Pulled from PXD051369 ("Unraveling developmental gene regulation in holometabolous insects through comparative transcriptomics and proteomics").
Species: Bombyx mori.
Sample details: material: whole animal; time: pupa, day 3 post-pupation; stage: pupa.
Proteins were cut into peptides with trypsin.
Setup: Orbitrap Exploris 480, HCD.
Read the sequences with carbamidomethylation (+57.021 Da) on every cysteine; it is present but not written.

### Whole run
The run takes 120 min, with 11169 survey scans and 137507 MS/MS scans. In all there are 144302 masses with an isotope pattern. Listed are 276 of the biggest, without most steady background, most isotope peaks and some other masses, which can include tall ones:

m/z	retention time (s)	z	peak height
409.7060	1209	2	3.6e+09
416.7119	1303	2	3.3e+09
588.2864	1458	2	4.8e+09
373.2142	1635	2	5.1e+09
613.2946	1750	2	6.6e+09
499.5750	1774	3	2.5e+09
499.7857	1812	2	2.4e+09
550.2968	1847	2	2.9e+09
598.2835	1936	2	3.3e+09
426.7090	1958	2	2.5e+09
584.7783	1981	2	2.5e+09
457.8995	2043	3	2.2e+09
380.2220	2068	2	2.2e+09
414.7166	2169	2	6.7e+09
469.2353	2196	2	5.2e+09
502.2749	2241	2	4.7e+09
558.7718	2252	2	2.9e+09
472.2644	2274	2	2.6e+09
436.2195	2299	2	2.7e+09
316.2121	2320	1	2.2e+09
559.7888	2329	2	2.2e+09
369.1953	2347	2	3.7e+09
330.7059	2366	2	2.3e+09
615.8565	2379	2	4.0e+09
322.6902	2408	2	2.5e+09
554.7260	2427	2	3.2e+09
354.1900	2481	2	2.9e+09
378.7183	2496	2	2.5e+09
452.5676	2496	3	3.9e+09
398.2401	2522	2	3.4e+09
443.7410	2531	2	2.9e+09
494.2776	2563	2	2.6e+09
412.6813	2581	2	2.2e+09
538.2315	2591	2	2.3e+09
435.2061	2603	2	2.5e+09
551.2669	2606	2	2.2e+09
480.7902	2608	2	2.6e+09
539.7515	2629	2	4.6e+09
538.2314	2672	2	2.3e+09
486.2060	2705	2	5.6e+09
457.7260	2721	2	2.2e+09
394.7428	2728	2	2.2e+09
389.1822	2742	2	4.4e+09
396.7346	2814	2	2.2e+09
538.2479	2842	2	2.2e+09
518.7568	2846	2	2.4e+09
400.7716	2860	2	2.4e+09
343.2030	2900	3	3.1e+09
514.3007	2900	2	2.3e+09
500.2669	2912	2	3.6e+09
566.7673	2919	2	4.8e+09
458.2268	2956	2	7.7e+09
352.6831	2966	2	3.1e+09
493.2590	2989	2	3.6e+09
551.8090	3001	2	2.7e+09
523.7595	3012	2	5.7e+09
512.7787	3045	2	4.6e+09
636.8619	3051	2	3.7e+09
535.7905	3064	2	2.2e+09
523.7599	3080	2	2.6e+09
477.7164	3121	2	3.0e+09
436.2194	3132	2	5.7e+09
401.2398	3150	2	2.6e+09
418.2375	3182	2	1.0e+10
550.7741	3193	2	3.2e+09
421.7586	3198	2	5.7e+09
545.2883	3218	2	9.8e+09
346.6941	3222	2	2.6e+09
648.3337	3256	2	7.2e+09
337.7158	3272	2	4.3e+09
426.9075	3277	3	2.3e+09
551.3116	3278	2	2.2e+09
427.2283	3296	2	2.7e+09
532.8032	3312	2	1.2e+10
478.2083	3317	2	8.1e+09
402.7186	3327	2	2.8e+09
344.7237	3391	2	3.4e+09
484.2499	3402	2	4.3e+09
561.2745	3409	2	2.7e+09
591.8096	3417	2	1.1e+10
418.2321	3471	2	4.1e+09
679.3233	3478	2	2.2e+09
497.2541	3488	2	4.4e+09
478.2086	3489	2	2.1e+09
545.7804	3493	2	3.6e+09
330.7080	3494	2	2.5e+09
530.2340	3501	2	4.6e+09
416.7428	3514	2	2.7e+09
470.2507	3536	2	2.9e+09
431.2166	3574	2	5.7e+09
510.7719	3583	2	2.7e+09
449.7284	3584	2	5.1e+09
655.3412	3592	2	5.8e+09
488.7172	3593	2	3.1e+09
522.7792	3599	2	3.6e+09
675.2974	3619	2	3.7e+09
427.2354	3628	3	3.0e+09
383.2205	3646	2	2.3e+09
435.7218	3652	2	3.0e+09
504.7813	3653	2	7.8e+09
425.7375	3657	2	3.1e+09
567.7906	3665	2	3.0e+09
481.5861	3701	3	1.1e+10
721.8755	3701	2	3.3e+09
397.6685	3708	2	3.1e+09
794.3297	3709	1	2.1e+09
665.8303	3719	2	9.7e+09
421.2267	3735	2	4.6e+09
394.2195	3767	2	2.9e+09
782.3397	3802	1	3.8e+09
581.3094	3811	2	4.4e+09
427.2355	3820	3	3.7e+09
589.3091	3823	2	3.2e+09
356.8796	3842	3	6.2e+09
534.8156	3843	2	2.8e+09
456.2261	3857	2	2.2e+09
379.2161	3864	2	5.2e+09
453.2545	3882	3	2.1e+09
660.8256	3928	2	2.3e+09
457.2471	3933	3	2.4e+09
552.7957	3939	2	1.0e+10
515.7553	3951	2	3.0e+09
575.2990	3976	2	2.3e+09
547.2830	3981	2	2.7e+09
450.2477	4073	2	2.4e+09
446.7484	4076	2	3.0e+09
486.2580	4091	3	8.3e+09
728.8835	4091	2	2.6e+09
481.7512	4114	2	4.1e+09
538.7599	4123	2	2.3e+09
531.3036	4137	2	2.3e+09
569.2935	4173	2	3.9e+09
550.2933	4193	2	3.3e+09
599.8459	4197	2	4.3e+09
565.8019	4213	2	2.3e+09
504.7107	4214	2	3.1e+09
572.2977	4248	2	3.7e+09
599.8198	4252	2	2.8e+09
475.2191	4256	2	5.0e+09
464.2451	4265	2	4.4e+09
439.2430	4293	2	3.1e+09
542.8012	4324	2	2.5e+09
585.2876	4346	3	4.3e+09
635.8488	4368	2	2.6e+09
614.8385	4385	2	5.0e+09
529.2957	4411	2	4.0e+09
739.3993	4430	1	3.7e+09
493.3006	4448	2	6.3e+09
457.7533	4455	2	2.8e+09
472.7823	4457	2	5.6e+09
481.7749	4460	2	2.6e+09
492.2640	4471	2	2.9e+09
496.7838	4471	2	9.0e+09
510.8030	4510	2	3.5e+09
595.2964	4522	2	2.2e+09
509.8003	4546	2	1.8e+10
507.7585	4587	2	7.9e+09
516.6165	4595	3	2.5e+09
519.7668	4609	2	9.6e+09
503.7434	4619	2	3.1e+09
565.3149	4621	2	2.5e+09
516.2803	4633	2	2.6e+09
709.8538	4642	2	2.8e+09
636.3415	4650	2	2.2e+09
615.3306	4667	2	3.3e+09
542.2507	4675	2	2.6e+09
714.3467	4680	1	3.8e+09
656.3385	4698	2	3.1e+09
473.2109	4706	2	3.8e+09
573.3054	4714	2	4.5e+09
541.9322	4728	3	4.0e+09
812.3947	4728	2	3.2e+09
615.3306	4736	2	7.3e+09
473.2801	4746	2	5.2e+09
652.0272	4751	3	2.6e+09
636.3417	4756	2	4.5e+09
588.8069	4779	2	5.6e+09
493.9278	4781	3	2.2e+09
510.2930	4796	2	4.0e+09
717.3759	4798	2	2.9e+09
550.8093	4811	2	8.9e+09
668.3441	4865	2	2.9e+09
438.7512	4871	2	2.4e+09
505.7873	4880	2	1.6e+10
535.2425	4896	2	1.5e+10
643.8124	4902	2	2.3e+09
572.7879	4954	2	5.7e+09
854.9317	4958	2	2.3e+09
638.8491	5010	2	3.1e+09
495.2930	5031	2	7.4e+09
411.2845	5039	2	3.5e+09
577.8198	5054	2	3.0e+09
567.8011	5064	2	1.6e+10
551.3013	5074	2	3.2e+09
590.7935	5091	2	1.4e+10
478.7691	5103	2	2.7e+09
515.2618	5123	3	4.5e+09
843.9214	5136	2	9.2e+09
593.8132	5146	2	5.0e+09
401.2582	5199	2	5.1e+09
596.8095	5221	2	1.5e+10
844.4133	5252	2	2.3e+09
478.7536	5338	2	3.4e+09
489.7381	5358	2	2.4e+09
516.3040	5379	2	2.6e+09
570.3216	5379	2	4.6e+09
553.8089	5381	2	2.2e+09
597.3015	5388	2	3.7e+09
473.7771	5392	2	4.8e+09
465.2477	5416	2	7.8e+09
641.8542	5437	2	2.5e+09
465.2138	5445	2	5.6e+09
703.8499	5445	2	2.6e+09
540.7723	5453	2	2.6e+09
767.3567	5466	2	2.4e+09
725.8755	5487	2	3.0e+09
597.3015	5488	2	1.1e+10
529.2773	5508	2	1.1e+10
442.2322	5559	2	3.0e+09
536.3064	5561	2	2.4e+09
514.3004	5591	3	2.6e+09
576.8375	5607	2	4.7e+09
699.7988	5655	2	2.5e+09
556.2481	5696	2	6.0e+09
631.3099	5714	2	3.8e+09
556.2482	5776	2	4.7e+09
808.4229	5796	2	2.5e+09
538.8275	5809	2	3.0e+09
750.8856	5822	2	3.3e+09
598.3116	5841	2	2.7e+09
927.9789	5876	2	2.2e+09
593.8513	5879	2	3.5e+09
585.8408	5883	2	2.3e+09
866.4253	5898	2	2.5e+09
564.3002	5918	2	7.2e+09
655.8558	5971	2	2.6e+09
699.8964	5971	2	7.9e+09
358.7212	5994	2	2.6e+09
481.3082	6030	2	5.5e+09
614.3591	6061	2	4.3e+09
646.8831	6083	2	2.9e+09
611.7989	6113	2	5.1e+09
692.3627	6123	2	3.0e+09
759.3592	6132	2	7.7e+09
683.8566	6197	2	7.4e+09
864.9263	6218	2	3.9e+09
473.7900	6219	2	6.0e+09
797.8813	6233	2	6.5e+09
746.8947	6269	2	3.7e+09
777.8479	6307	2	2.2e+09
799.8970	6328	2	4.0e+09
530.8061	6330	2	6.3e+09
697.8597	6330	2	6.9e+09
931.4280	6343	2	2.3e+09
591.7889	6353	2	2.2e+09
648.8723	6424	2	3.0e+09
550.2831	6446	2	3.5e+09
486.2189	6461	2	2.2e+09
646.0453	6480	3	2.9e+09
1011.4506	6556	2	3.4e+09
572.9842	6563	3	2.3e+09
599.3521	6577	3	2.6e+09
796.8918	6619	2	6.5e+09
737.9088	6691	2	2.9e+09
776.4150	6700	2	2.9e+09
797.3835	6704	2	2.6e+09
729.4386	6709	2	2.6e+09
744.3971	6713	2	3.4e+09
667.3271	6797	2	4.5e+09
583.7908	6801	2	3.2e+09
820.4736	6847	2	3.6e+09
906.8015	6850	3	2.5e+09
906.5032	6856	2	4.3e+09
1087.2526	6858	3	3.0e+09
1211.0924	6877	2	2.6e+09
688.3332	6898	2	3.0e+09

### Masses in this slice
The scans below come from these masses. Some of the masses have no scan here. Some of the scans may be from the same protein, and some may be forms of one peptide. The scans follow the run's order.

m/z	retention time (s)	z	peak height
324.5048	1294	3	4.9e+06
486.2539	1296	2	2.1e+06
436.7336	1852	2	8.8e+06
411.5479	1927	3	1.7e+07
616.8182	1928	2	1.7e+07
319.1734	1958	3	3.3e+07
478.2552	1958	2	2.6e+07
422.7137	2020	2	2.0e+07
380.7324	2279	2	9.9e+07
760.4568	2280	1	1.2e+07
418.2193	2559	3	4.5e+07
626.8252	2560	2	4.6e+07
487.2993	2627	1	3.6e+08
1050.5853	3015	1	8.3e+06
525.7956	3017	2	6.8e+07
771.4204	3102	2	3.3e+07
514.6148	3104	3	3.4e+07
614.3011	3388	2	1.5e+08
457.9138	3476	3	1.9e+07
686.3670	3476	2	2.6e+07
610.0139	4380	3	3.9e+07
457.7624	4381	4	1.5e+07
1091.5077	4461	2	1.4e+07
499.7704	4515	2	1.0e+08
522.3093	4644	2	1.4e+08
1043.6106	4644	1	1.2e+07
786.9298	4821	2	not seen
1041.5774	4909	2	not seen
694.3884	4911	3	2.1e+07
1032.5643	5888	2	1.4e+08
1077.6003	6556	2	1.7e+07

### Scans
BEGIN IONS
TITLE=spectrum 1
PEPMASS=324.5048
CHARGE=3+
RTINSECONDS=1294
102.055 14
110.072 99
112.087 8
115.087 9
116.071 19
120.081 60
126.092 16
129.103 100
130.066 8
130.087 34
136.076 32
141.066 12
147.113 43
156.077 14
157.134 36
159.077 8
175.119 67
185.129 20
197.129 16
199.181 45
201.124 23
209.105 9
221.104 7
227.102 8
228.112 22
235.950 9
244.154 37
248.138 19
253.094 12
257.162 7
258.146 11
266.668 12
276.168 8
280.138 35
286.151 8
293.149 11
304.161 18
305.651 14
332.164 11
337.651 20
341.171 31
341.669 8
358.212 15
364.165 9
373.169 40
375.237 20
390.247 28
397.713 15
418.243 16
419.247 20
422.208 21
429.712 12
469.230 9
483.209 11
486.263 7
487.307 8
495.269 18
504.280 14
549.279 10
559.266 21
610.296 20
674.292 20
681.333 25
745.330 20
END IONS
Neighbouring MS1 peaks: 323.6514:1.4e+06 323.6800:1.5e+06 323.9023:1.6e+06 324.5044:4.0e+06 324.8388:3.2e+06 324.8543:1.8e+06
Rank 1: LLADHM[+15.9949]QK
Chance of being right: 99%
From: Dolichyl-diphosphooligosaccharide--protein glycosyltransferase subunit 2 (A0A8R2AKK8)
Fragment assignments: imm H = 110.07, y1-H2O = 129.10, y1-NH3 = 130.09, y1 = 147.11, a2 = 199.18, y4-CH4SO++ = 248.14, y2-H2O = 257.16, y2-NH3 = 258.15, y4++ = 280.14, y5-CH4SO++ = 305.65, y5++ = 337.65, y6-CH4SO++ = 341.17, y3-CH4SO = 358.21, y6-H2O++ = 364.17, y6++ = 373.17, y7-CH4SO++ = 397.71, y3 = 422.21, y7++ = 429.71, y4-CH4SO = 495.27, y4 = 559.27, y5-CH4SO = 610.30, y5 = 674.29, y6-CH4SO = 681.33, y6 = 745.33

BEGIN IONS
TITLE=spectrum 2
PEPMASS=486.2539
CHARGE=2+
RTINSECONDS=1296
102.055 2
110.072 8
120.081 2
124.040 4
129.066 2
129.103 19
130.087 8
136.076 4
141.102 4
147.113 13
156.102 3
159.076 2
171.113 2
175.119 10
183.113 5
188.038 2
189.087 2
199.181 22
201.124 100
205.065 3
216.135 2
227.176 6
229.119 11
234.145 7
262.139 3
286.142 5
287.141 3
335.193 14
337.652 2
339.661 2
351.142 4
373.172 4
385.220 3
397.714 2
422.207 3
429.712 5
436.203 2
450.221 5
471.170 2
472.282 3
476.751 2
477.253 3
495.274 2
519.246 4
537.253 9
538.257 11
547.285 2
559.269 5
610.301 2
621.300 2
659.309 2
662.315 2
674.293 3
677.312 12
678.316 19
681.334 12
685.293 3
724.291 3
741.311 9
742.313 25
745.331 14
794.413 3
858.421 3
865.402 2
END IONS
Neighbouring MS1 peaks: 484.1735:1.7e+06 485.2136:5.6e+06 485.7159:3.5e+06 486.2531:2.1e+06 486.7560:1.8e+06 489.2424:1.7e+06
The same neutral mass as scan 1, in a different charge state and at about the same time. Recurring here: scan 1's y1, y3, y4, y5, y5++, y6, y6++ and y7++.
Rank 1: LLADHM[+15.9949]QK
Chance of being right: 99%
From: Dolichyl-diphosphooligosaccharide--protein glycosyltransferase subunit 2 (A0A8R2AKK8)
Fragment assignments: imm H = 110.07, y1-H2O = 129.10, y1-NH3 = 130.09, y1 = 147.11, a2 = 199.18, b2 = 227.18, y5++ = 337.65, y6++ = 373.17, y7-CH4SO++ = 397.71, y3 = 422.21, y7++ = 429.71, int ADHM[+15.9949] = 471.17, precursor-H2O++ = 477.25, y4 = 559.27, y5 = 674.29, y6-CH4SO = 681.33, y6 = 745.33, y7-CH4SO = 794.41, y7 = 858.42

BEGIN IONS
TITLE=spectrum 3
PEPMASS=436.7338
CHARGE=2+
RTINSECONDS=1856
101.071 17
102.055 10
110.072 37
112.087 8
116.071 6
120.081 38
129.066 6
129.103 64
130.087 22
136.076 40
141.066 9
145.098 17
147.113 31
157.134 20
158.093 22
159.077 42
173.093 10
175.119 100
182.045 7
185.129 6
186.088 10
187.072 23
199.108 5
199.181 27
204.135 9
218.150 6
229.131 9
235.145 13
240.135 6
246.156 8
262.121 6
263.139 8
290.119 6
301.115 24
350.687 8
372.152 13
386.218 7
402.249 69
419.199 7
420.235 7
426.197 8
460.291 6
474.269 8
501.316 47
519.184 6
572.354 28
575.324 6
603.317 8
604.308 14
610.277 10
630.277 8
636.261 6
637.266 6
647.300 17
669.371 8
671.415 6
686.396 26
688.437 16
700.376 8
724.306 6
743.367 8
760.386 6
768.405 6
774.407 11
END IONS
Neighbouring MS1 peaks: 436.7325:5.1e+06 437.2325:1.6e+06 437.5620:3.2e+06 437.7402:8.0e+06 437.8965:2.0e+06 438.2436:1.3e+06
Rank 1: DANAVGVAR
Chance of being right: 99%
From: Dolichyl-diphosphooligosaccharide--protein glycosyltransferase subunit 2 (A0A8R2AKK8)
Fragment assignments: imm R-NH3 = 112.09, y1-NH3 = 158.09, a2 = 159.08, y1 = 175.12, int AN = 186.09, b2 = 187.07, y2-NH3 = 229.13, y2 = 246.16, b3 = 301.12, b4 = 372.15, y4 = 402.25, y5 = 501.32, y6 = 572.35, y7-NH3 = 669.37, y7 = 686.40

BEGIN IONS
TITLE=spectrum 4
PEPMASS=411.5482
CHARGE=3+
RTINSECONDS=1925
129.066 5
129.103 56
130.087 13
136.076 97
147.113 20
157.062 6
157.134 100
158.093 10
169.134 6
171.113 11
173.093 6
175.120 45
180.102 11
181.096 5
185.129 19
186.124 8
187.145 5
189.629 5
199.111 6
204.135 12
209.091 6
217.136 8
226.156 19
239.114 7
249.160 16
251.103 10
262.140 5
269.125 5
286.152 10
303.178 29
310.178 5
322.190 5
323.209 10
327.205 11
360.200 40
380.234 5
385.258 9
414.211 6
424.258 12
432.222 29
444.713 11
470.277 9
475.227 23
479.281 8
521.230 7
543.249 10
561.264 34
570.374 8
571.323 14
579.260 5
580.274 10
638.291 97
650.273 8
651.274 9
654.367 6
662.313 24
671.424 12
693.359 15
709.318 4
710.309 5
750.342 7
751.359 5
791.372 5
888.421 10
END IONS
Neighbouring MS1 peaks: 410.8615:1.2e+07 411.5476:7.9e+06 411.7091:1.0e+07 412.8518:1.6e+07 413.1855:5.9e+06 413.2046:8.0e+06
Rank 1: KPTPFTEEQR
Chance of being right: 99%
From: Dolichyl-diphosphooligosaccharide--protein glycosyltransferase subunit 2 (A0A8R2AKK8)
Fragment assignments: y1-NH3 = 158.09, y1 = 175.12, b2 = 226.16, y2-NH3 = 286.15, y2 = 303.18, b3-NH3 = 310.18, b3 = 327.21, y3-H2O = 414.21, b4 = 424.26, y3 = 432.22, y7-H2O++ = 444.71, y4-H2O = 543.25, y4 = 561.26, b5 = 571.32, b6-H2O = 654.37, y5 = 662.31, y6-H2O = 791.37, y7-H2O = 888.42

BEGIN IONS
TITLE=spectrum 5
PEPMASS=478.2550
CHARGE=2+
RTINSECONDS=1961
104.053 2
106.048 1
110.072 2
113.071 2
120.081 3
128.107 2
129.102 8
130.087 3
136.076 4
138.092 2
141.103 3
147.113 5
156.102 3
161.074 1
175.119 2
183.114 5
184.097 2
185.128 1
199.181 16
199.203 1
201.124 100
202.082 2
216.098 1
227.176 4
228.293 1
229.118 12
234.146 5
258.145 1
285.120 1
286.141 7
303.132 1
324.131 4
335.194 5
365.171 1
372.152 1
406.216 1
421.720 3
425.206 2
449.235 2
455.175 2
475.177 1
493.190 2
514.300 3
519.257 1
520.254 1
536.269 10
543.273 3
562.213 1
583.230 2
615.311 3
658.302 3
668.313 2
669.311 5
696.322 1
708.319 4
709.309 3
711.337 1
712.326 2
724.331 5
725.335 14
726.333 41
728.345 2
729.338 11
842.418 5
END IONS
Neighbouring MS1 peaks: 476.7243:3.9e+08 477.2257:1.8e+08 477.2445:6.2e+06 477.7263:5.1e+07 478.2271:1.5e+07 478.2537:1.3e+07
Relative to scan 1, the neutral mass is about 16.00 Da lighter. Recurring here: that scan's y1. Moved by the same mass, divided by the ion's charge: scan 1's y3 to 406.22, y4 to 543.27, y5 to 658.30, y6 to 729.34, y6++ to 365.17.
Rank 1: LLADHMQK
Chance of being right: 99%
From: Dolichyl-diphosphooligosaccharide--protein glycosyltransferase subunit 2 (A0A8R2AKK8)
Fragment assignments: imm M = 104.05, imm H = 110.07, y1-H2O = 129.10, y1-NH3 = 130.09, y1 = 147.11, a2 = 199.18, b2 = 227.18, y2-NH3 = 258.15, y6++ = 365.17, y3 = 406.22, y7++ = 421.72, y4 = 543.27, y5 = 658.30, y6-H2O = 711.34, y6 = 729.34, y7 = 842.42
Probable second peptide in the scan: DLGMSNTSK [z=2] - b2 = 229.12, y2 = 234.15, b3 = 286.14, y3 = 335.19, y4 = 449.24, y5 = 536.27, y7 = 724.33

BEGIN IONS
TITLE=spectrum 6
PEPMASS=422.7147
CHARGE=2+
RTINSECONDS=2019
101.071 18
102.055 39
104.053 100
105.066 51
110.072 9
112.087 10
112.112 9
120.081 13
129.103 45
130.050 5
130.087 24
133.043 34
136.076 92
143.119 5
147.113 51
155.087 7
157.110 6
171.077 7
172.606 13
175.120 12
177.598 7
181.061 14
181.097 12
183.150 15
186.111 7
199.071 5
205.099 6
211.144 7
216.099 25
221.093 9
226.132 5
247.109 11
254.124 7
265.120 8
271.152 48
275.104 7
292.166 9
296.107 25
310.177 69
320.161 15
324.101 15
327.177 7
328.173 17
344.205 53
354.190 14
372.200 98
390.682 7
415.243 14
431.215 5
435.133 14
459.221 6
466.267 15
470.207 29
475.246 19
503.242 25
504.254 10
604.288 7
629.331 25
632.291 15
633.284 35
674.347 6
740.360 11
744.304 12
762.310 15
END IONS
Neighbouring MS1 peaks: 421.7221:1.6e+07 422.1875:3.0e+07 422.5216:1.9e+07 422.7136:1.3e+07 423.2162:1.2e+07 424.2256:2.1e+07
Rank 1: SQYGVYK
Chance of being right: 65%
Other contenders: other - 35%
From: Dolichyl-diphosphooligosaccharide--protein glycosyltransferase subunit 2 (A0A8R2AKK8), if the peptide is right
Fragment assignments: imm Q = 101.07, y1-H2O = 129.10, y1-NH3 = 130.09, imm Y = 136.08, y1 = 147.11, b2-NH3 = 199.07, b2 = 216.10, y2-H2O = 292.17, y2 = 310.18, int YGV = 320.16, y4 = 466.27, y5 = 629.33, y6-NH3 = 740.36
Probable second peptide in the scan: RNTMEYCYK [z=3] - b2 = 271.15, b3 = 372.20, y3 = 470.21, b4 = 503.24, y5 = 762.31

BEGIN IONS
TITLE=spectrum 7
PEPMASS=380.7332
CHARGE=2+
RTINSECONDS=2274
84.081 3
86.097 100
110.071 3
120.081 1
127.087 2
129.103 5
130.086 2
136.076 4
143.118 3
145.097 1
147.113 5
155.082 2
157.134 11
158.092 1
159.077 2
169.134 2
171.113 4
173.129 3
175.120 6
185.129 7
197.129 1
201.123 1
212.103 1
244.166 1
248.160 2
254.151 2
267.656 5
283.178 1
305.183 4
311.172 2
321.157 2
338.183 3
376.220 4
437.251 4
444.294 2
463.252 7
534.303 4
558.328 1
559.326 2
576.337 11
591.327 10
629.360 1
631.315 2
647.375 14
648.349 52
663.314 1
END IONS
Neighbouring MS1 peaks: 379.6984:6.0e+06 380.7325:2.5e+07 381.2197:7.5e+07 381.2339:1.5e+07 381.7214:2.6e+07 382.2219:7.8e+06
Rank 1: IALSAGTK
Chance of being right: 99%
From: Dolichyl-diphosphooligosaccharide--protein glycosyltransferase subunit 2 (A0A8R2AKK8)
Fragment assignments: imm K-NH3 = 84.08, imm L/I = 86.10, y1-H2O = 129.10, y1-NH3 = 130.09, y1 = 147.11, a2 = 157.13, int SA = 159.08, int LS-CO = 173.13, b2 = 185.13, int LS = 201.12, y2 = 248.16, y3 = 305.18, y4 = 376.22, y5 = 463.25, y6-H2O = 558.33, y6 = 576.34, y7-H2O = 629.36, y7 = 647.38

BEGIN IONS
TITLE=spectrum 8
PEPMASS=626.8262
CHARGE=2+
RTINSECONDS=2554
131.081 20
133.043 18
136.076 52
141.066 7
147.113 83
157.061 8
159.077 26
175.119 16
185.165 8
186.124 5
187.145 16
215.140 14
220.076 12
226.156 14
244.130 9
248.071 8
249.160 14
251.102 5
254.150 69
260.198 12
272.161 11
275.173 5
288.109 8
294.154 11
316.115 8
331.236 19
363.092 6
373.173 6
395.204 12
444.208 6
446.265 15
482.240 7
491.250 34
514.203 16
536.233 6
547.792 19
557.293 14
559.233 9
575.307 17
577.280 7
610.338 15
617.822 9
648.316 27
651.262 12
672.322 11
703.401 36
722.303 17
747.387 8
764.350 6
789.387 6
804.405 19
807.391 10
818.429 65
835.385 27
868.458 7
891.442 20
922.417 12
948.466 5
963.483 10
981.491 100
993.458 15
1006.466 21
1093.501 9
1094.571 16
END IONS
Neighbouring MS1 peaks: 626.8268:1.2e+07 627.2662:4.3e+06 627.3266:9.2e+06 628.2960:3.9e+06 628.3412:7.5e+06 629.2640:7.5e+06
Rank 1: GTIYDKEDALK
Chance of being right: 99%
From: Dolichyl-diphosphooligosaccharide--protein glycosyltransferase subunit 2 (A0A8R2AKK8)
Fragment assignments: a2 = 131.08, imm Y = 136.08, b2-H2O = 141.07, y1 = 147.11, b2 = 159.08, int TI-CO = 187.15, int TI = 215.14, int DK = 244.13, b3-H2O = 254.15, y2 = 260.20, b3 = 272.16, int EDA = 316.12, y3 = 331.24, int DKE = 373.17, int KEDA = 444.21, y4 = 446.27, y8-H2O++ = 482.24, y8++ = 491.25, int YDKE = 536.23, y9++ = 547.79, y5-H2O = 557.29, y5 = 575.31, precursor-H2O++ = 617.82, y6 = 703.40, b7-H2O = 789.39, b7 = 807.39, y7 = 818.43, b8 = 922.42, y8-H2O = 963.48, y8 = 981.49, b9 = 993.46, y9 = 1094.57

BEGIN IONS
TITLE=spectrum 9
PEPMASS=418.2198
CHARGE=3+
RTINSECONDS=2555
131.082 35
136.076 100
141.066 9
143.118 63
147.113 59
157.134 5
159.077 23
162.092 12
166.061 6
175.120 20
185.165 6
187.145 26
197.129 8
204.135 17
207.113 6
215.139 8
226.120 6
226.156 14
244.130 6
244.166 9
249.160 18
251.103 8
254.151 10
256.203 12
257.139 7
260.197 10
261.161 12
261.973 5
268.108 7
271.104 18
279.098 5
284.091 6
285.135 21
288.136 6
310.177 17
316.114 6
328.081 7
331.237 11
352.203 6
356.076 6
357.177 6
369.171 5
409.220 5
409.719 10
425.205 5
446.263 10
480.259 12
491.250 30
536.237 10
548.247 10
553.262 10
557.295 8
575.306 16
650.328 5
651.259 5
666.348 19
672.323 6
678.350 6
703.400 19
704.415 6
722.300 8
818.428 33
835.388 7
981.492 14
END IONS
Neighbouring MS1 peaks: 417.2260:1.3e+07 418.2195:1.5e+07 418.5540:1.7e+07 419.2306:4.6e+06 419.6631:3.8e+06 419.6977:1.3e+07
Same neutral mass as scan 8, in a different charge state and at about the same time. Shared peaks include that scan's y2, y3, y4, y5, y6, y7, y8 and y8++.
Rank 1: GTIYDKEDALK
Chance of being right: 99%
From: Dolichyl-diphosphooligosaccharide--protein glycosyltransferase subunit 2 (A0A8R2AKK8)
Fragment assignments: a2 = 131.08, imm Y = 136.08, b2-H2O = 141.07, y1 = 147.11, b2 = 159.08, int TI-CO = 187.15, int TI-H2O = 197.13, int TI = 215.14, int DK = 244.13, a3 = 244.17, int YD-CO = 251.10, b3-H2O = 254.15, y2 = 260.20, int YD = 279.10, int EDA = 316.11, y3 = 331.24, y6++ = 352.20, y7++ = 409.72, y4 = 446.26, y8++ = 491.25, int YDKE = 536.24, y5-H2O = 557.30, y5 = 575.31, b6 = 678.35, y6 = 703.40, y7 = 818.43, y8 = 981.49

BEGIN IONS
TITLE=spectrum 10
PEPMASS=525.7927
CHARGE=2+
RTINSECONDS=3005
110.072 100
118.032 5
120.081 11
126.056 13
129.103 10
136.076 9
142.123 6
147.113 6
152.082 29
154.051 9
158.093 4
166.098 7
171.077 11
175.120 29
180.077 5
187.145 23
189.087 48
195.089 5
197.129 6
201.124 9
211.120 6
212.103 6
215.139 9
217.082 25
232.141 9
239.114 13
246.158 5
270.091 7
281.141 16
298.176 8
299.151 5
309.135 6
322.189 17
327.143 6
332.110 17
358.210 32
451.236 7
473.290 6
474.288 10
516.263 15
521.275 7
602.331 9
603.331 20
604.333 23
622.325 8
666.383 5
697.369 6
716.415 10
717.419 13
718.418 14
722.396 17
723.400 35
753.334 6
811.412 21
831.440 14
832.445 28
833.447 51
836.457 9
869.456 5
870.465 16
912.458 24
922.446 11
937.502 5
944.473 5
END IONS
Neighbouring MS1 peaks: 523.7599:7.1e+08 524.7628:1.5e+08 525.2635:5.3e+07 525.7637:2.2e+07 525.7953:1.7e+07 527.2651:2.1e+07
Rank 1: ITTITYPNK
Chance of being right: 90%
From: Dolichyl-diphosphooligosaccharide--protein glycosyltransferase subunit 2 (A0A8R2AKK8)
Fragment assignments: y1-H2O = 129.10, imm Y = 136.08, y1 = 147.11, a2 = 187.15, b2-H2O = 197.13, b2 = 215.14, b3-H2O = 298.18, y3 = 358.21, y4 = 521.28, y5 = 622.33, y7 = 836.46, y8 = 937.50

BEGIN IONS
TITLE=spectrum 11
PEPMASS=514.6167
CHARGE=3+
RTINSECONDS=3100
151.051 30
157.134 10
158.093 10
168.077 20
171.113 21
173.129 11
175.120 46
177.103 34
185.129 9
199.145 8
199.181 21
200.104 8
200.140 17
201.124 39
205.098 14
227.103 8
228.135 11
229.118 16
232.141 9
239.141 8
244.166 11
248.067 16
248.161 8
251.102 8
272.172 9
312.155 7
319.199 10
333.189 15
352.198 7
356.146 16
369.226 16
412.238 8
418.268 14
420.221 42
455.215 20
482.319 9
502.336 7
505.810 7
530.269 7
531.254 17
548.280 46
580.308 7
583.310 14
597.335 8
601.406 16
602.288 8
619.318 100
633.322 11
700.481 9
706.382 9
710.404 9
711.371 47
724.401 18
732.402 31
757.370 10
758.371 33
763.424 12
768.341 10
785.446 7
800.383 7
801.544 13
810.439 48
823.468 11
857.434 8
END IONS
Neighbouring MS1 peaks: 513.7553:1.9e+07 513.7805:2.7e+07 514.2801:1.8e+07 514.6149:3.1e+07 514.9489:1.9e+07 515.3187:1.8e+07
Rank 1: NLKPEEVIAQSGTR
Chance of being right: 99%
From: Dolichyl-diphosphooligosaccharide--protein glycosyltransferase subunit 2 (A0A8R2AKK8)
Fragment assignments: int IA-CO = 157.13, y1-NH3 = 158.09, y1 = 175.12, int IA = 185.13, int AQ = 200.10, a2 = 200.14, int EV-CO = 201.12, int PE = 227.10, b2 = 228.14, int EV = 229.12, y3 = 333.19, int PEE = 356.15, y4 = 420.22, int PEEV = 455.22, y5-H2O = 530.27, y5-NH3 = 531.25, y5 = 548.28, y6-NH3 = 602.29, y6 = 619.32, b6 = 711.37, y7 = 732.40, b7 = 810.44

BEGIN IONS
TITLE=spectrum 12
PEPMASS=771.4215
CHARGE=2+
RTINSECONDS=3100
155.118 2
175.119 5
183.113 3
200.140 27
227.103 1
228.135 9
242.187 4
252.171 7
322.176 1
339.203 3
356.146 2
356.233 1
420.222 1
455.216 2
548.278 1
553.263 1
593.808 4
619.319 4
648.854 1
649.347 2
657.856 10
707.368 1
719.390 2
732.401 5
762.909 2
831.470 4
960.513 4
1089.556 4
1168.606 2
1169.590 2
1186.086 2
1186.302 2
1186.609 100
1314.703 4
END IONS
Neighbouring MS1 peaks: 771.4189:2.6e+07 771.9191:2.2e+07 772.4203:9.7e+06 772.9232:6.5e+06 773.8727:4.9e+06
Same neutral mass as scan 11, in a different charge state and at about the same time. The peaks in common include that scan's b2, y1, y4, y5, y6 and y7.
Rank 1: NLKPEEVIAQSGTR
Chance of being right: 99%
From: Dolichyl-diphosphooligosaccharide--protein glycosyltransferase subunit 2 (A0A8R2AKK8)
Fragment assignments: y1 = 175.12, a2 = 200.14, int PE = 227.10, b2 = 228.14, int LK = 242.19, b3-NH3 = 339.20, int PEE = 356.15, b3 = 356.23, y4 = 420.22, int PEEV = 455.22, y5 = 548.28, y11++ = 593.81, y6 = 619.32, y12-H2O++ = 648.85, y12-NH3++ = 649.35, y12++ = 657.86, y7 = 732.40, precursor-NH3++ = 762.91, y8 = 831.47, y9 = 960.51, y10 = 1089.56, y11-H2O = 1168.61, y11-NH3 = 1169.59, y11 = 1186.61, y12 = 1314.70

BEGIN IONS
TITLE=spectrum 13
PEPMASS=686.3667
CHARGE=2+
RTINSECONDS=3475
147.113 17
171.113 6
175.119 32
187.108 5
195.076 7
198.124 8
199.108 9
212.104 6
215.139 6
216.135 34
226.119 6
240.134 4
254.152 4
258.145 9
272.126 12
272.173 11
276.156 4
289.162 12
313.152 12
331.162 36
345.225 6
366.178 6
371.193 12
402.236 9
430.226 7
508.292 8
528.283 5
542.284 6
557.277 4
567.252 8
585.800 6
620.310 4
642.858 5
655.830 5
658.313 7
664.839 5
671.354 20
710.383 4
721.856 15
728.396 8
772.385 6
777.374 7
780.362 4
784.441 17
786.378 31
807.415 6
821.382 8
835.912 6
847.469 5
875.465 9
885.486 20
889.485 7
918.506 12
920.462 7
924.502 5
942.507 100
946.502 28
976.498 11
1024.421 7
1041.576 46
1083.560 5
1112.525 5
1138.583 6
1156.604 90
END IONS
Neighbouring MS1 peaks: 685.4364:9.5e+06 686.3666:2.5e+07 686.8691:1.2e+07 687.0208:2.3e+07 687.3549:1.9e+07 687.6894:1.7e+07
Rank 1: SKDVGTLYYAVR
Chance of being right: 99%
From: Dolichyl-diphosphooligosaccharide--protein glycosyltransferase subunit 2 (A0A8R2AKK8)
Fragment assignments: int AV = 171.11, y1 = 175.12, b2-H2O = 198.12, b2-NH3 = 199.11, int TL = 215.14, b2 = 216.14, int VGT-H2O = 240.13, int VGT = 258.15, int DVG = 272.13, b3-H2O = 313.15, b3 = 331.16, y3 = 345.23, a4 = 402.24, b4 = 430.23, y4 = 508.29, y11++ = 642.86, y5 = 671.35, y6 = 784.44, y7 = 885.49, y8-H2O = 924.50, y8 = 942.51, y9 = 1041.58, y10-H2O = 1138.58, y10 = 1156.60
Probable second peptide in the scan: LREEVTFAHSSANEVLEK [z=3] - y1 = 147.11, y2 = 276.16, b4 = 528.28, b6 = 728.40, b7 = 875.47, b8 = 946.50, y9 = 976.50, b9 = 1083.56

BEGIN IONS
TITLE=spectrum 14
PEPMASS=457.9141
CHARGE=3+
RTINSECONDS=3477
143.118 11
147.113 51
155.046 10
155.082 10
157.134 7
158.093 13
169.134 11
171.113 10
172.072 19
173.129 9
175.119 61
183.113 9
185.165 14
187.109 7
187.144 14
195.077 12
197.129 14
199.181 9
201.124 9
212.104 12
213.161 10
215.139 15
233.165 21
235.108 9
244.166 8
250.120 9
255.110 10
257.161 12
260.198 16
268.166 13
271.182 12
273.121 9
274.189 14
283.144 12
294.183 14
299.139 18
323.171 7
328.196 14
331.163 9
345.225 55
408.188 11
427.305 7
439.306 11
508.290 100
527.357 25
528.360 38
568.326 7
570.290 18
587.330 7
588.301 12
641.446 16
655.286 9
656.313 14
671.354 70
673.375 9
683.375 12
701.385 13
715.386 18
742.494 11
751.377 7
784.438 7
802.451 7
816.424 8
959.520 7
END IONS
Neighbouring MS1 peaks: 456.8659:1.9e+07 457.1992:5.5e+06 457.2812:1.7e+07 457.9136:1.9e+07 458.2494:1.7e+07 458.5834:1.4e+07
The same neutral mass as scan 13, in a different charge state and at about the same time. The peaks in common include scan 13's b3, y1, y3, y4, y5 and y6.
Rank 1: SKDVGTLYYAVR
Chance of being right: 99%
From: Dolichyl-diphosphooligosaccharide--protein glycosyltransferase subunit 2 (A0A8R2AKK8)
Fragment assignments: y1-NH3 = 158.09, y1 = 175.12, y2-NH3 = 257.16, y2 = 274.19, y3-NH3 = 328.20, b3 = 331.16, y3 = 345.23, y4 = 508.29, b6-H2O = 570.29, b6 = 588.30, y5 = 671.35, b7-H2O = 683.38, b7 = 701.39, y6 = 784.44

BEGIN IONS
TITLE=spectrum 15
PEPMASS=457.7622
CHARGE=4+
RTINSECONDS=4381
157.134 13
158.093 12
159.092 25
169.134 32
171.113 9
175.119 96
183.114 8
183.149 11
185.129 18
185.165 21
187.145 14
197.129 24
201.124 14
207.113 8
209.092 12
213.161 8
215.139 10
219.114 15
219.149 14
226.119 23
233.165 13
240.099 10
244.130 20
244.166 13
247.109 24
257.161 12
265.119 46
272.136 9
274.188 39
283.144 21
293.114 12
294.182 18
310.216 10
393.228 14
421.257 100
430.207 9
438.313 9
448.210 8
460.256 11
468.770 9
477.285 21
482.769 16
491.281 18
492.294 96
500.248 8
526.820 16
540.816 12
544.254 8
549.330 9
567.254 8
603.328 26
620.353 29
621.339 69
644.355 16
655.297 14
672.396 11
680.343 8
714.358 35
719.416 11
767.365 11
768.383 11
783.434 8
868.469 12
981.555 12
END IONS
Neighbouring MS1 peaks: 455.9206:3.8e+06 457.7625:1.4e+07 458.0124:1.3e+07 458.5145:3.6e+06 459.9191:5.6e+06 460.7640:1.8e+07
Rank 1: DKWNKPVLVQQAFVR
Chance of being right: 99%
From: Dolichyl-diphosphooligosaccharide--protein glycosyltransferase subunit 2 (A0A8R2AKK8)
Fragment assignments: y1-NH3 = 158.09, imm W = 159.09, int PV-CO = 169.13, y1 = 175.12, int VL-CO = 185.17, int PV = 197.13, int VL = 213.16, int AF = 219.11, b2-H2O = 226.12, b2 = 244.13, y2-NH3 = 257.16, y2 = 274.19, int PVL = 310.22, y3 = 421.26, b3 = 430.21, b8-NH3++ = 482.77, b8++ = 491.28, y4 = 492.29, b9++ = 540.82, b4 = 544.25, y5-NH3 = 603.33, y5 = 620.35, b7 = 868.47, b8 = 981.56

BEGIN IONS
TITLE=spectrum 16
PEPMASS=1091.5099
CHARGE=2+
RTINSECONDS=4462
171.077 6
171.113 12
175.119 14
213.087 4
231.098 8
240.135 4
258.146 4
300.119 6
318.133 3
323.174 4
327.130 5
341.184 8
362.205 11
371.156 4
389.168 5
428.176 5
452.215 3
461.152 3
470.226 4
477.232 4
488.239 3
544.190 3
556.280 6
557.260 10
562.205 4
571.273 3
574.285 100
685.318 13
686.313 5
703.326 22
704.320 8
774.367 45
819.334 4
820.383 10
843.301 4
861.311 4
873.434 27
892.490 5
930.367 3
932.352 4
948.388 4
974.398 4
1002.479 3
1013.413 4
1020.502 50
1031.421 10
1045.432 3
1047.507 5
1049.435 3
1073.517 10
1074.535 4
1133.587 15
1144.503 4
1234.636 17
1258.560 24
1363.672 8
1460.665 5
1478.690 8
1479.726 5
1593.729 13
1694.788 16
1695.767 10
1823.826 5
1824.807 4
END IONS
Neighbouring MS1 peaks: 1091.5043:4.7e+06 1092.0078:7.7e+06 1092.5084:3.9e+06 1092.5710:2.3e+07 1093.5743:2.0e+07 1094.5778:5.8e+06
Rank 1: VASTETDDETIFVAEPDNTK
Chance of being right: 99%
From: Dolichyl-diphosphooligosaccharide--protein glycosyltransferase subunit 2 (A0A8R2AKK8)
Fragment assignments: b2 = 171.11, int PD = 213.09, int TE = 231.10, b3-H2O = 240.14, b3 = 258.15, int STE-H2O = 300.12, int STE = 318.13, int PDN = 327.13, b4-H2O = 341.18, y3 = 362.21, int ASTE = 389.17, int PDNT = 428.18, int ETDD = 461.15, b5-H2O = 470.23, y4 = 477.23, b5 = 488.24, y5-H2O = 556.28, y5-NH3 = 557.26, b6-H2O = 571.27, y5 = 574.29, y6-H2O = 685.32, y6 = 703.33, b7 = 704.32, y7 = 774.37, b8 = 819.33, y8 = 873.43, b9-H2O = 930.37, b9 = 948.39, y9 = 1020.50, b10-H2O = 1031.42, b10 = 1049.44, y10 = 1133.59, b11-H2O = 1144.50, y11 = 1234.64, y12 = 1363.67, y13 = 1478.69, y14 = 1593.73, y15 = 1694.79, y16 = 1823.83

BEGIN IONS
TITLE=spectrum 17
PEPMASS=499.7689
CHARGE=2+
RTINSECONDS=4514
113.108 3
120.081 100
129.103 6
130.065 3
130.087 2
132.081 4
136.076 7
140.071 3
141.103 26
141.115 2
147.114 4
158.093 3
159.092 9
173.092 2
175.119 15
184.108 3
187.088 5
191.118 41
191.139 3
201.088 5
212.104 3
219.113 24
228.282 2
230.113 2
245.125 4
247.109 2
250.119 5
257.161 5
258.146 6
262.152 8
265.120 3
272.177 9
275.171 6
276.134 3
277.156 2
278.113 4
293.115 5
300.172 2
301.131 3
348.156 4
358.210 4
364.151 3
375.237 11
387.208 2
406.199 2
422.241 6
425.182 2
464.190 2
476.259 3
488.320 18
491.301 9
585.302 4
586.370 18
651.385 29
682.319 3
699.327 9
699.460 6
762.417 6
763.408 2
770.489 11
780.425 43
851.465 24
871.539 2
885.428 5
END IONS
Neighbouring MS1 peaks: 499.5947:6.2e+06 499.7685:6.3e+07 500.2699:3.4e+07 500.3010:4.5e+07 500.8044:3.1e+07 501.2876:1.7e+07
Rank 1: FAEYLLSR
Chance of being right: 99%
From: Dolichyl-diphosphooligosaccharide--protein glycosyltransferase subunit 2 (A0A8R2AKK8)
Fragment assignments: imm F = 120.08, imm Y = 136.08, y1-NH3 = 158.09, int AE-CO = 173.09, y1 = 175.12, a2 = 191.12, int AE = 201.09, b2 = 219.11, y2-NH3 = 245.13, y2 = 262.15, int EY-CO = 265.12, int YL = 277.16, int EY = 293.12, b3 = 348.16, y3-NH3 = 358.21, int AEY = 364.15, y3 = 375.24, int EYL = 406.20, y4 = 488.32, y5 = 651.39, y6-H2O = 762.42, y6-NH3 = 763.41, y6 = 780.43, y7 = 851.47

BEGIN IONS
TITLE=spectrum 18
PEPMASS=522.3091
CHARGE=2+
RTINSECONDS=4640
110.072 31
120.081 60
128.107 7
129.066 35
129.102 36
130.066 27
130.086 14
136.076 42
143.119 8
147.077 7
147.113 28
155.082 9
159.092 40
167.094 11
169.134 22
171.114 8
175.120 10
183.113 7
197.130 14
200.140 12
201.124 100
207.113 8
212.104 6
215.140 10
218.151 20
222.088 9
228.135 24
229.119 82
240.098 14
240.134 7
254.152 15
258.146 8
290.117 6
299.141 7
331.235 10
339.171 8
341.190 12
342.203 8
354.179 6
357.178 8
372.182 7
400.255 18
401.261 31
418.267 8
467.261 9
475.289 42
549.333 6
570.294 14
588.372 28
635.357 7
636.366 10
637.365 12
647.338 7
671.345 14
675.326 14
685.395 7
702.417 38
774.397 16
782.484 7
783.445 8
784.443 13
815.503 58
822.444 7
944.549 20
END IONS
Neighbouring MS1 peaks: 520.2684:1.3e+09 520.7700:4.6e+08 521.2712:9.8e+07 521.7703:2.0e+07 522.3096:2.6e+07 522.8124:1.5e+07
Rank 1: VELNIGSIAK
Chance of being right: 99%
From: Dolichyl-diphosphooligosaccharide--protein glycosyltransferase subunit 2 (A0A8R2AKK8)
Fragment assignments: y1-H2O = 129.10, y1-NH3 = 130.09, int IG-CO = 143.12, y1 = 147.11, int IG = 171.11, y2-H2O = 200.14, a2 = 201.12, y2 = 218.15, int LN = 228.14, b2 = 229.12, int IGS-H2O = 240.13, int IGS = 258.15, y3 = 331.24, b3 = 342.20, int ELN = 357.18, y4-H2O = 400.26, y4 = 418.27, y5 = 475.29, y6 = 588.37, y7-NH3 = 685.40, y7 = 702.42, y8 = 815.50, y9 = 944.55

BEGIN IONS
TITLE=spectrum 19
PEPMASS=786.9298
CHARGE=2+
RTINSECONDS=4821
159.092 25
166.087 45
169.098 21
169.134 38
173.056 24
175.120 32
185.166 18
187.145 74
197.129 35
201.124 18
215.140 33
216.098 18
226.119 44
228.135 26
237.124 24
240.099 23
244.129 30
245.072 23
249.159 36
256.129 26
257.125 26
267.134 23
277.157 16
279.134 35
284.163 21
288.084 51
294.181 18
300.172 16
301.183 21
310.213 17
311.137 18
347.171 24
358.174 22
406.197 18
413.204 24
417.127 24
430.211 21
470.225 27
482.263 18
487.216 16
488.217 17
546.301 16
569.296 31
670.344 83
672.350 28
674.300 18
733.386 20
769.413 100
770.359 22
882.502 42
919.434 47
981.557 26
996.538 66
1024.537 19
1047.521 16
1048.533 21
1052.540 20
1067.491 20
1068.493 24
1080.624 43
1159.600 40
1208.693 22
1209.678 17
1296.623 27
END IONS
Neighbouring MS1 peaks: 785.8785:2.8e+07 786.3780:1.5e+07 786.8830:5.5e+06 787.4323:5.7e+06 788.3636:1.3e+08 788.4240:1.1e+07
Compared with scan 15, the neutral mass is about 255.17 Da lighter. The peaks in common include that scan's b2, b3 and b8. Shifted by that mass: scan 15's y3 to 166.09 (y1 here), y4 to 237.12 (y2 here).
Rank 1: DKWNKPVLVQQAF
Chance of being right: 99%
From: Dolichyl-diphosphooligosaccharide--protein glycosyltransferase subunit 2 (A0A8R2AKK8)
Fragment assignments: imm W = 159.09, y1 = 166.09, b2-H2O = 226.12, y2 = 237.12, b2 = 244.13, int PVL = 310.21, y3-H2O = 347.17, b3 = 430.21, b5 = 672.35, b6 = 769.41, b8 = 981.56, b9 = 1080.62, b10 = 1208.69

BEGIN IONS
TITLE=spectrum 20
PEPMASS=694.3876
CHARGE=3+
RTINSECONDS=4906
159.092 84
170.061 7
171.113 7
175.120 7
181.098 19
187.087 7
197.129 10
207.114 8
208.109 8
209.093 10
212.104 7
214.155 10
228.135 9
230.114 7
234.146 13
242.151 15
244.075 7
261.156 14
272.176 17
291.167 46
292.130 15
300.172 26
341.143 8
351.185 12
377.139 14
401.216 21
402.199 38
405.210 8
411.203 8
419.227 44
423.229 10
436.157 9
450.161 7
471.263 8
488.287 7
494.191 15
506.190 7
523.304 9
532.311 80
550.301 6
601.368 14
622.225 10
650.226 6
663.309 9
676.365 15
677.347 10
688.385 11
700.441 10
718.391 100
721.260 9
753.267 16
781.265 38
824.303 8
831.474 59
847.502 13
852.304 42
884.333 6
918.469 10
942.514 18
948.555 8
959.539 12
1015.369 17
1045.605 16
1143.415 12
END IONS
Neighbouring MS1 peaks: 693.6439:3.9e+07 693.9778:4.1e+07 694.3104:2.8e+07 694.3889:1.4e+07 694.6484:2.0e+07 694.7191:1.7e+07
Rank 1: QPLTQKPNEPTFVLNLNK
Chance of being right: 90%
From: Dolichyl-diphosphooligosaccharide--protein glycosyltransferase subunit 2 (A0A8R2AKK8)
Fragment assignments: b2-H2O = 208.11, b2-NH3 = 209.09, y2 = 261.16, b4-NH3 = 423.23, y4-NH3 = 471.26, y4 = 488.29, y9++ = 523.30, b5-H2O = 550.30, y5 = 601.37, precursor-H2O+++ = 688.39, y6 = 700.44, y7 = 847.50, y8 = 948.56, y9 = 1045.61

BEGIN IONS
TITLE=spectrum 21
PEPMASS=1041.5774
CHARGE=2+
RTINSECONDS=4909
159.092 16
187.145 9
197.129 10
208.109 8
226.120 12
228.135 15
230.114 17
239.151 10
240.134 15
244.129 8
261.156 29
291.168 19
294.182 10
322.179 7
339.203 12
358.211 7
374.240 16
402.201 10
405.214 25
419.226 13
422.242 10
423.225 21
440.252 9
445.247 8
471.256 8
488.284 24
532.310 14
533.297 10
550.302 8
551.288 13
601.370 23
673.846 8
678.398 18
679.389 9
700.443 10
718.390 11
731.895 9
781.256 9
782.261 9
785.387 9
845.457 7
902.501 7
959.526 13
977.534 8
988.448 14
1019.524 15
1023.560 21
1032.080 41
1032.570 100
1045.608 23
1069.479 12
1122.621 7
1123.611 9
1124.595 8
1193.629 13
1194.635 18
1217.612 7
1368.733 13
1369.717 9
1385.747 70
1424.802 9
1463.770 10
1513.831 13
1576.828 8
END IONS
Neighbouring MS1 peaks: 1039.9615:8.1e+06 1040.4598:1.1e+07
Rank 1: QPLTQKPNEPTFVLNLNK isolated at M+1
Chance of being right: 99%
From: Dolichyl-diphosphooligosaccharide--protein glycosyltransferase subunit 2 (A0A8R2AKK8)
Fragment assignments: b2-H2O = 208.11, b2 = 226.12, int LN = 228.14, int TQ = 230.11, y2-NH3 = 244.13, y2 = 261.16, b3-NH3 = 322.18, b3 = 339.20, int TQK = 358.21, y3 = 374.24, b4-H2O = 422.24, b4-NH3 = 423.23, b4 = 440.25, int PTFV = 445.25, y4-NH3 = 471.26, y4 = 488.28, b5-H2O = 550.30, b5-NH3 = 551.29, y5 = 601.37, b6-H2O = 678.40, y6 = 700.44, b13-H2O++ = 731.90, b15-H2O++ = 845.46, b9-NH3 = 1019.52, precursor-H2O++ = 1032.08, precursor-NH3++ = 1032.57, y9 = 1045.61, b11-NH3 = 1217.61, y12 = 1385.75, b13-NH3 = 1463.77, y13 = 1513.83, b14-NH3 = 1576.83

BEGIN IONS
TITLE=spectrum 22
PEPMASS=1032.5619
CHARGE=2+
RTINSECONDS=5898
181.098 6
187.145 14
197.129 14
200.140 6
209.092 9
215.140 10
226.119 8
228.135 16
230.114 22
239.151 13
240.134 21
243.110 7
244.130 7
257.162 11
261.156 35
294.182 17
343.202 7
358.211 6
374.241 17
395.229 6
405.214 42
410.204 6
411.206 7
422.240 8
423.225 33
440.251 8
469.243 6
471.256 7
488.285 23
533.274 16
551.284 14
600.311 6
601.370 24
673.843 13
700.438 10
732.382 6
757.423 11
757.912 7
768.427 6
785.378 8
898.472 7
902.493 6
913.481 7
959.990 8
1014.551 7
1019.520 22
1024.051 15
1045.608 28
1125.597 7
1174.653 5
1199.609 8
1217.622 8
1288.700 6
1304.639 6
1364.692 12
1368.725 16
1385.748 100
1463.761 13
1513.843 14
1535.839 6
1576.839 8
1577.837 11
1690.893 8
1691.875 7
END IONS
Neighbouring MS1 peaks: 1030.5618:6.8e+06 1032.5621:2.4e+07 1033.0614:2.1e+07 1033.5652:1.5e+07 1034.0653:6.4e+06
Against scan 20, this peptide measures about 17.03 Da lighter. Recurring here: that scan's y2, y4, y5, y6 and y9.
Rank 1: [-17.0265]-QPLTQKPNEPTFVLNLNK
Chance of being right: 99%
From: Dolichyl-diphosphooligosaccharide--protein glycosyltransferase subunit 2 (A0A8R2AKK8)
Fragment assignments: a2 = 181.10, int LT-CO = 187.15, int LT-H2O = 197.13, int LN-CO = 200.14, b2 = 209.09, int LT = 215.14, int LN = 228.14, int TQ = 230.11, y2-NH3 = 244.13, int QK = 257.16, y2 = 261.16, a3 = 294.18, int LTQ = 343.20, int TQK = 358.21, y3 = 374.24, a4 = 395.23, b4-H2O = 405.21, b4 = 423.23, int PLTQ = 440.25, int KPNE = 469.24, y4-NH3 = 471.26, y4 = 488.29, b5-H2O = 533.27, b5 = 551.28, b11-H2O++ = 600.31, y5 = 601.37, b12-H2O++ = 673.84, y6 = 700.44, b13++ = 732.38, y13++ = 757.42, b16++ = 902.49, b9 = 1019.52, precursor-NH3++ = 1024.05, y9 = 1045.61, y10 = 1174.65, b11-H2O = 1199.61, b11 = 1217.62, y11 = 1288.70, b12 = 1364.69, y12-NH3 = 1368.73, y12 = 1385.75, b13 = 1463.76, y13 = 1513.84, b14 = 1576.84, b14 isotope = 1577.84, b15 = 1690.89

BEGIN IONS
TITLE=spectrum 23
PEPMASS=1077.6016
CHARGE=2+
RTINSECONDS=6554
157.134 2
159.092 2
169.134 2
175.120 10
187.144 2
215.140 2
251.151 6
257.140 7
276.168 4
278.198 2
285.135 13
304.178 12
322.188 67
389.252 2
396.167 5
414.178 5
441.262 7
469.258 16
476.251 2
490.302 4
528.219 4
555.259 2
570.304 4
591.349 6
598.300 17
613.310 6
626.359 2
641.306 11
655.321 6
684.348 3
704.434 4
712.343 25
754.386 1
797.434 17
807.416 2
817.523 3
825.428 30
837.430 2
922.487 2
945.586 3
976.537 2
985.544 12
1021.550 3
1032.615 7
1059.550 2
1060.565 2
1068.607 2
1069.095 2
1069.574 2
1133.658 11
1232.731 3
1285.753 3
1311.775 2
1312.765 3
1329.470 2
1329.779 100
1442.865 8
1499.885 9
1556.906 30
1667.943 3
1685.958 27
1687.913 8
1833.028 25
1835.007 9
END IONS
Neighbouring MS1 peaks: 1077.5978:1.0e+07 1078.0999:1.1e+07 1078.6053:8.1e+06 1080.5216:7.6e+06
Rank 1: ALHFEGGLPVTSQLLTTITR
Chance of being right: 99%
From: Dolichyl-diphosphooligosaccharide--protein glycosyltransferase subunit 2 (A0A8R2AKK8)
Fragment assignments: a2 = 157.13, y1 = 175.12, int LT-CO = 187.14, int LT = 215.14, int LH = 251.15, int HF-CO = 257.14, y2 = 276.17, int HF = 285.14, b3-H2O = 304.18, b3 = 322.19, y3 = 389.25, int HFE-H2O = 396.17, int HFE = 414.18, a4 = 441.26, b4 = 469.26, y4 = 490.30, a5 = 570.30, y5 = 591.35, b5 = 598.30, b6 = 655.32, a7 = 684.35, y6 = 704.43, b7 = 712.34, a8 = 797.43, b8-H2O = 807.42, y7 = 817.52, b8 = 825.43, b9 = 922.49, y8 = 945.59, y18-H2O++ = 976.54, y18++ = 985.54, b10 = 1021.55, y9 = 1032.62, precursor-H2O++ = 1068.61, precursor-NH3++ = 1069.10, y10 = 1133.66, y11 = 1232.73, y12-H2O = 1311.78, y12-NH3 = 1312.77, y12 = 1329.78, y13 = 1442.87, y14 = 1499.89, y15 = 1556.91, y16-H2O = 1667.94, y16 = 1685.96, y17 = 1833.03

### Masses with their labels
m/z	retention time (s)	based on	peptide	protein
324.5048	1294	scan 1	LLADHM[+15.9949]QK	Dolichyl-diphosphooligosaccharide--protein glycosyltransferase subunit 2 (A0A8R2AKK8)
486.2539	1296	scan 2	LLADHM[+15.9949]QK	Dolichyl-diphosphooligosaccharide--protein glycosyltransferase subunit 2 (A0A8R2AKK8)
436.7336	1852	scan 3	DANAVGVAR	Dolichyl-diphosphooligosaccharide--protein glycosyltransferase subunit 2 (A0A8R2AKK8)
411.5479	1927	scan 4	KPTPFTEEQR	Dolichyl-diphosphooligosaccharide--protein glycosyltransferase subunit 2 (A0A8R2AKK8)
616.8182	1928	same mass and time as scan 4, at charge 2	KPTPFTEEQR	Dolichyl-diphosphooligosaccharide--protein glycosyltransferase subunit 2 (A0A8R2AKK8)
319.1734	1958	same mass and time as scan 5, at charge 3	LLADHMQK	Dolichyl-diphosphooligosaccharide--protein glycosyltransferase subunit 2 (A0A8R2AKK8)
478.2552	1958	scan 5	LLADHMQK	Dolichyl-diphosphooligosaccharide--protein glycosyltransferase subunit 2 (A0A8R2AKK8)
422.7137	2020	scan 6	SQYGVYK (uncertain)	Dolichyl-diphosphooligosaccharide--protein glycosyltransferase subunit 2 (A0A8R2AKK8), if the peptide is right
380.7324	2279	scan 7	IALSAGTK	Dolichyl-diphosphooligosaccharide--protein glycosyltransferase subunit 2 (A0A8R2AKK8)
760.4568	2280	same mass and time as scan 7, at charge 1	IALSAGTK	Dolichyl-diphosphooligosaccharide--protein glycosyltransferase subunit 2 (A0A8R2AKK8)
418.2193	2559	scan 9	GTIYDKEDALK	Dolichyl-diphosphooligosaccharide--protein glycosyltransferase subunit 2 (A0A8R2AKK8)
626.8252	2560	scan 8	GTIYDKEDALK	Dolichyl-diphosphooligosaccharide--protein glycosyltransferase subunit 2 (A0A8R2AKK8)
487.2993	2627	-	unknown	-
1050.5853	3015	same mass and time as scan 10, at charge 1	ITTITYPNK	Dolichyl-diphosphooligosaccharide--protein glycosyltransferase subunit 2 (A0A8R2AKK8)
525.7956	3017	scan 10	ITTITYPNK	Dolichyl-diphosphooligosaccharide--protein glycosyltransferase subunit 2 (A0A8R2AKK8)
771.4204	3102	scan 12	NLKPEEVIAQSGTR	Dolichyl-diphosphooligosaccharide--protein glycosyltransferase subunit 2 (A0A8R2AKK8)
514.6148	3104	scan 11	NLKPEEVIAQSGTR	Dolichyl-diphosphooligosaccharide--protein glycosyltransferase subunit 2 (A0A8R2AKK8)
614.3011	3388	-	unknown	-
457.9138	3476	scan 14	SKDVGTLYYAVR	Dolichyl-diphosphooligosaccharide--protein glycosyltransferase subunit 2 (A0A8R2AKK8)
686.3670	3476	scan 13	SKDVGTLYYAVR	Dolichyl-diphosphooligosaccharide--protein glycosyltransferase subunit 2 (A0A8R2AKK8)
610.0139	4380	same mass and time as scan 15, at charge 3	DKWNKPVLVQQAFVR	Dolichyl-diphosphooligosaccharide--protein glycosyltransferase subunit 2 (A0A8R2AKK8)
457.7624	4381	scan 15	DKWNKPVLVQQAFVR	Dolichyl-diphosphooligosaccharide--protein glycosyltransferase subunit 2 (A0A8R2AKK8)
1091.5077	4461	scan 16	VASTETDDETIFVAEPDNTK	Dolichyl-diphosphooligosaccharide--protein glycosyltransferase subunit 2 (A0A8R2AKK8)
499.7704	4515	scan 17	FAEYLLSR	Dolichyl-diphosphooligosaccharide--protein glycosyltransferase subunit 2 (A0A8R2AKK8)
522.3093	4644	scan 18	VELNIGSIAK	Dolichyl-diphosphooligosaccharide--protein glycosyltransferase subunit 2 (A0A8R2AKK8)
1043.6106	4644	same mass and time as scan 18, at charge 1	VELNIGSIAK	Dolichyl-diphosphooligosaccharide--protein glycosyltransferase subunit 2 (A0A8R2AKK8)
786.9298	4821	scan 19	DKWNKPVLVQQAF	Dolichyl-diphosphooligosaccharide--protein glycosyltransferase subunit 2 (A0A8R2AKK8)
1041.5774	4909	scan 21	QPLTQKPNEPTFVLNLNK isolated at M+1	Dolichyl-diphosphooligosaccharide--protein glycosyltransferase subunit 2 (A0A8R2AKK8)
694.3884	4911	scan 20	QPLTQKPNEPTFVLNLNK	Dolichyl-diphosphooligosaccharide--protein glycosyltransferase subunit 2 (A0A8R2AKK8)
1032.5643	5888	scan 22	[-17.0265]-QPLTQKPNEPTFVLNLNK	Dolichyl-diphosphooligosaccharide--protein glycosyltransferase subunit 2 (A0A8R2AKK8)
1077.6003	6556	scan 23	ALHFEGGLPVTSQLLTTITR	Dolichyl-diphosphooligosaccharide--protein glycosyltransferase subunit 2 (A0A8R2AKK8)

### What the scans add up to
- Scans 1, 2, 3, 4, 5, 7, 8, 9, 10, 11, 12, 13, 14, 15, 16, 17, 18, 19, 20, 21, 22 and 23: 15 peptides of Dolichyl-diphosphooligosaccharide--protein glycosyltransferase subunit 2 (A0A8R2AKK8). These scans cover residues 42-53, 133-143, 192-211, 218-227, 230-237, 295-308, 319-336, 346-353, 385-393, 398-405, 414-448, 452-461 and 499-507 of its 624 residues. Scan 6 may belong here too.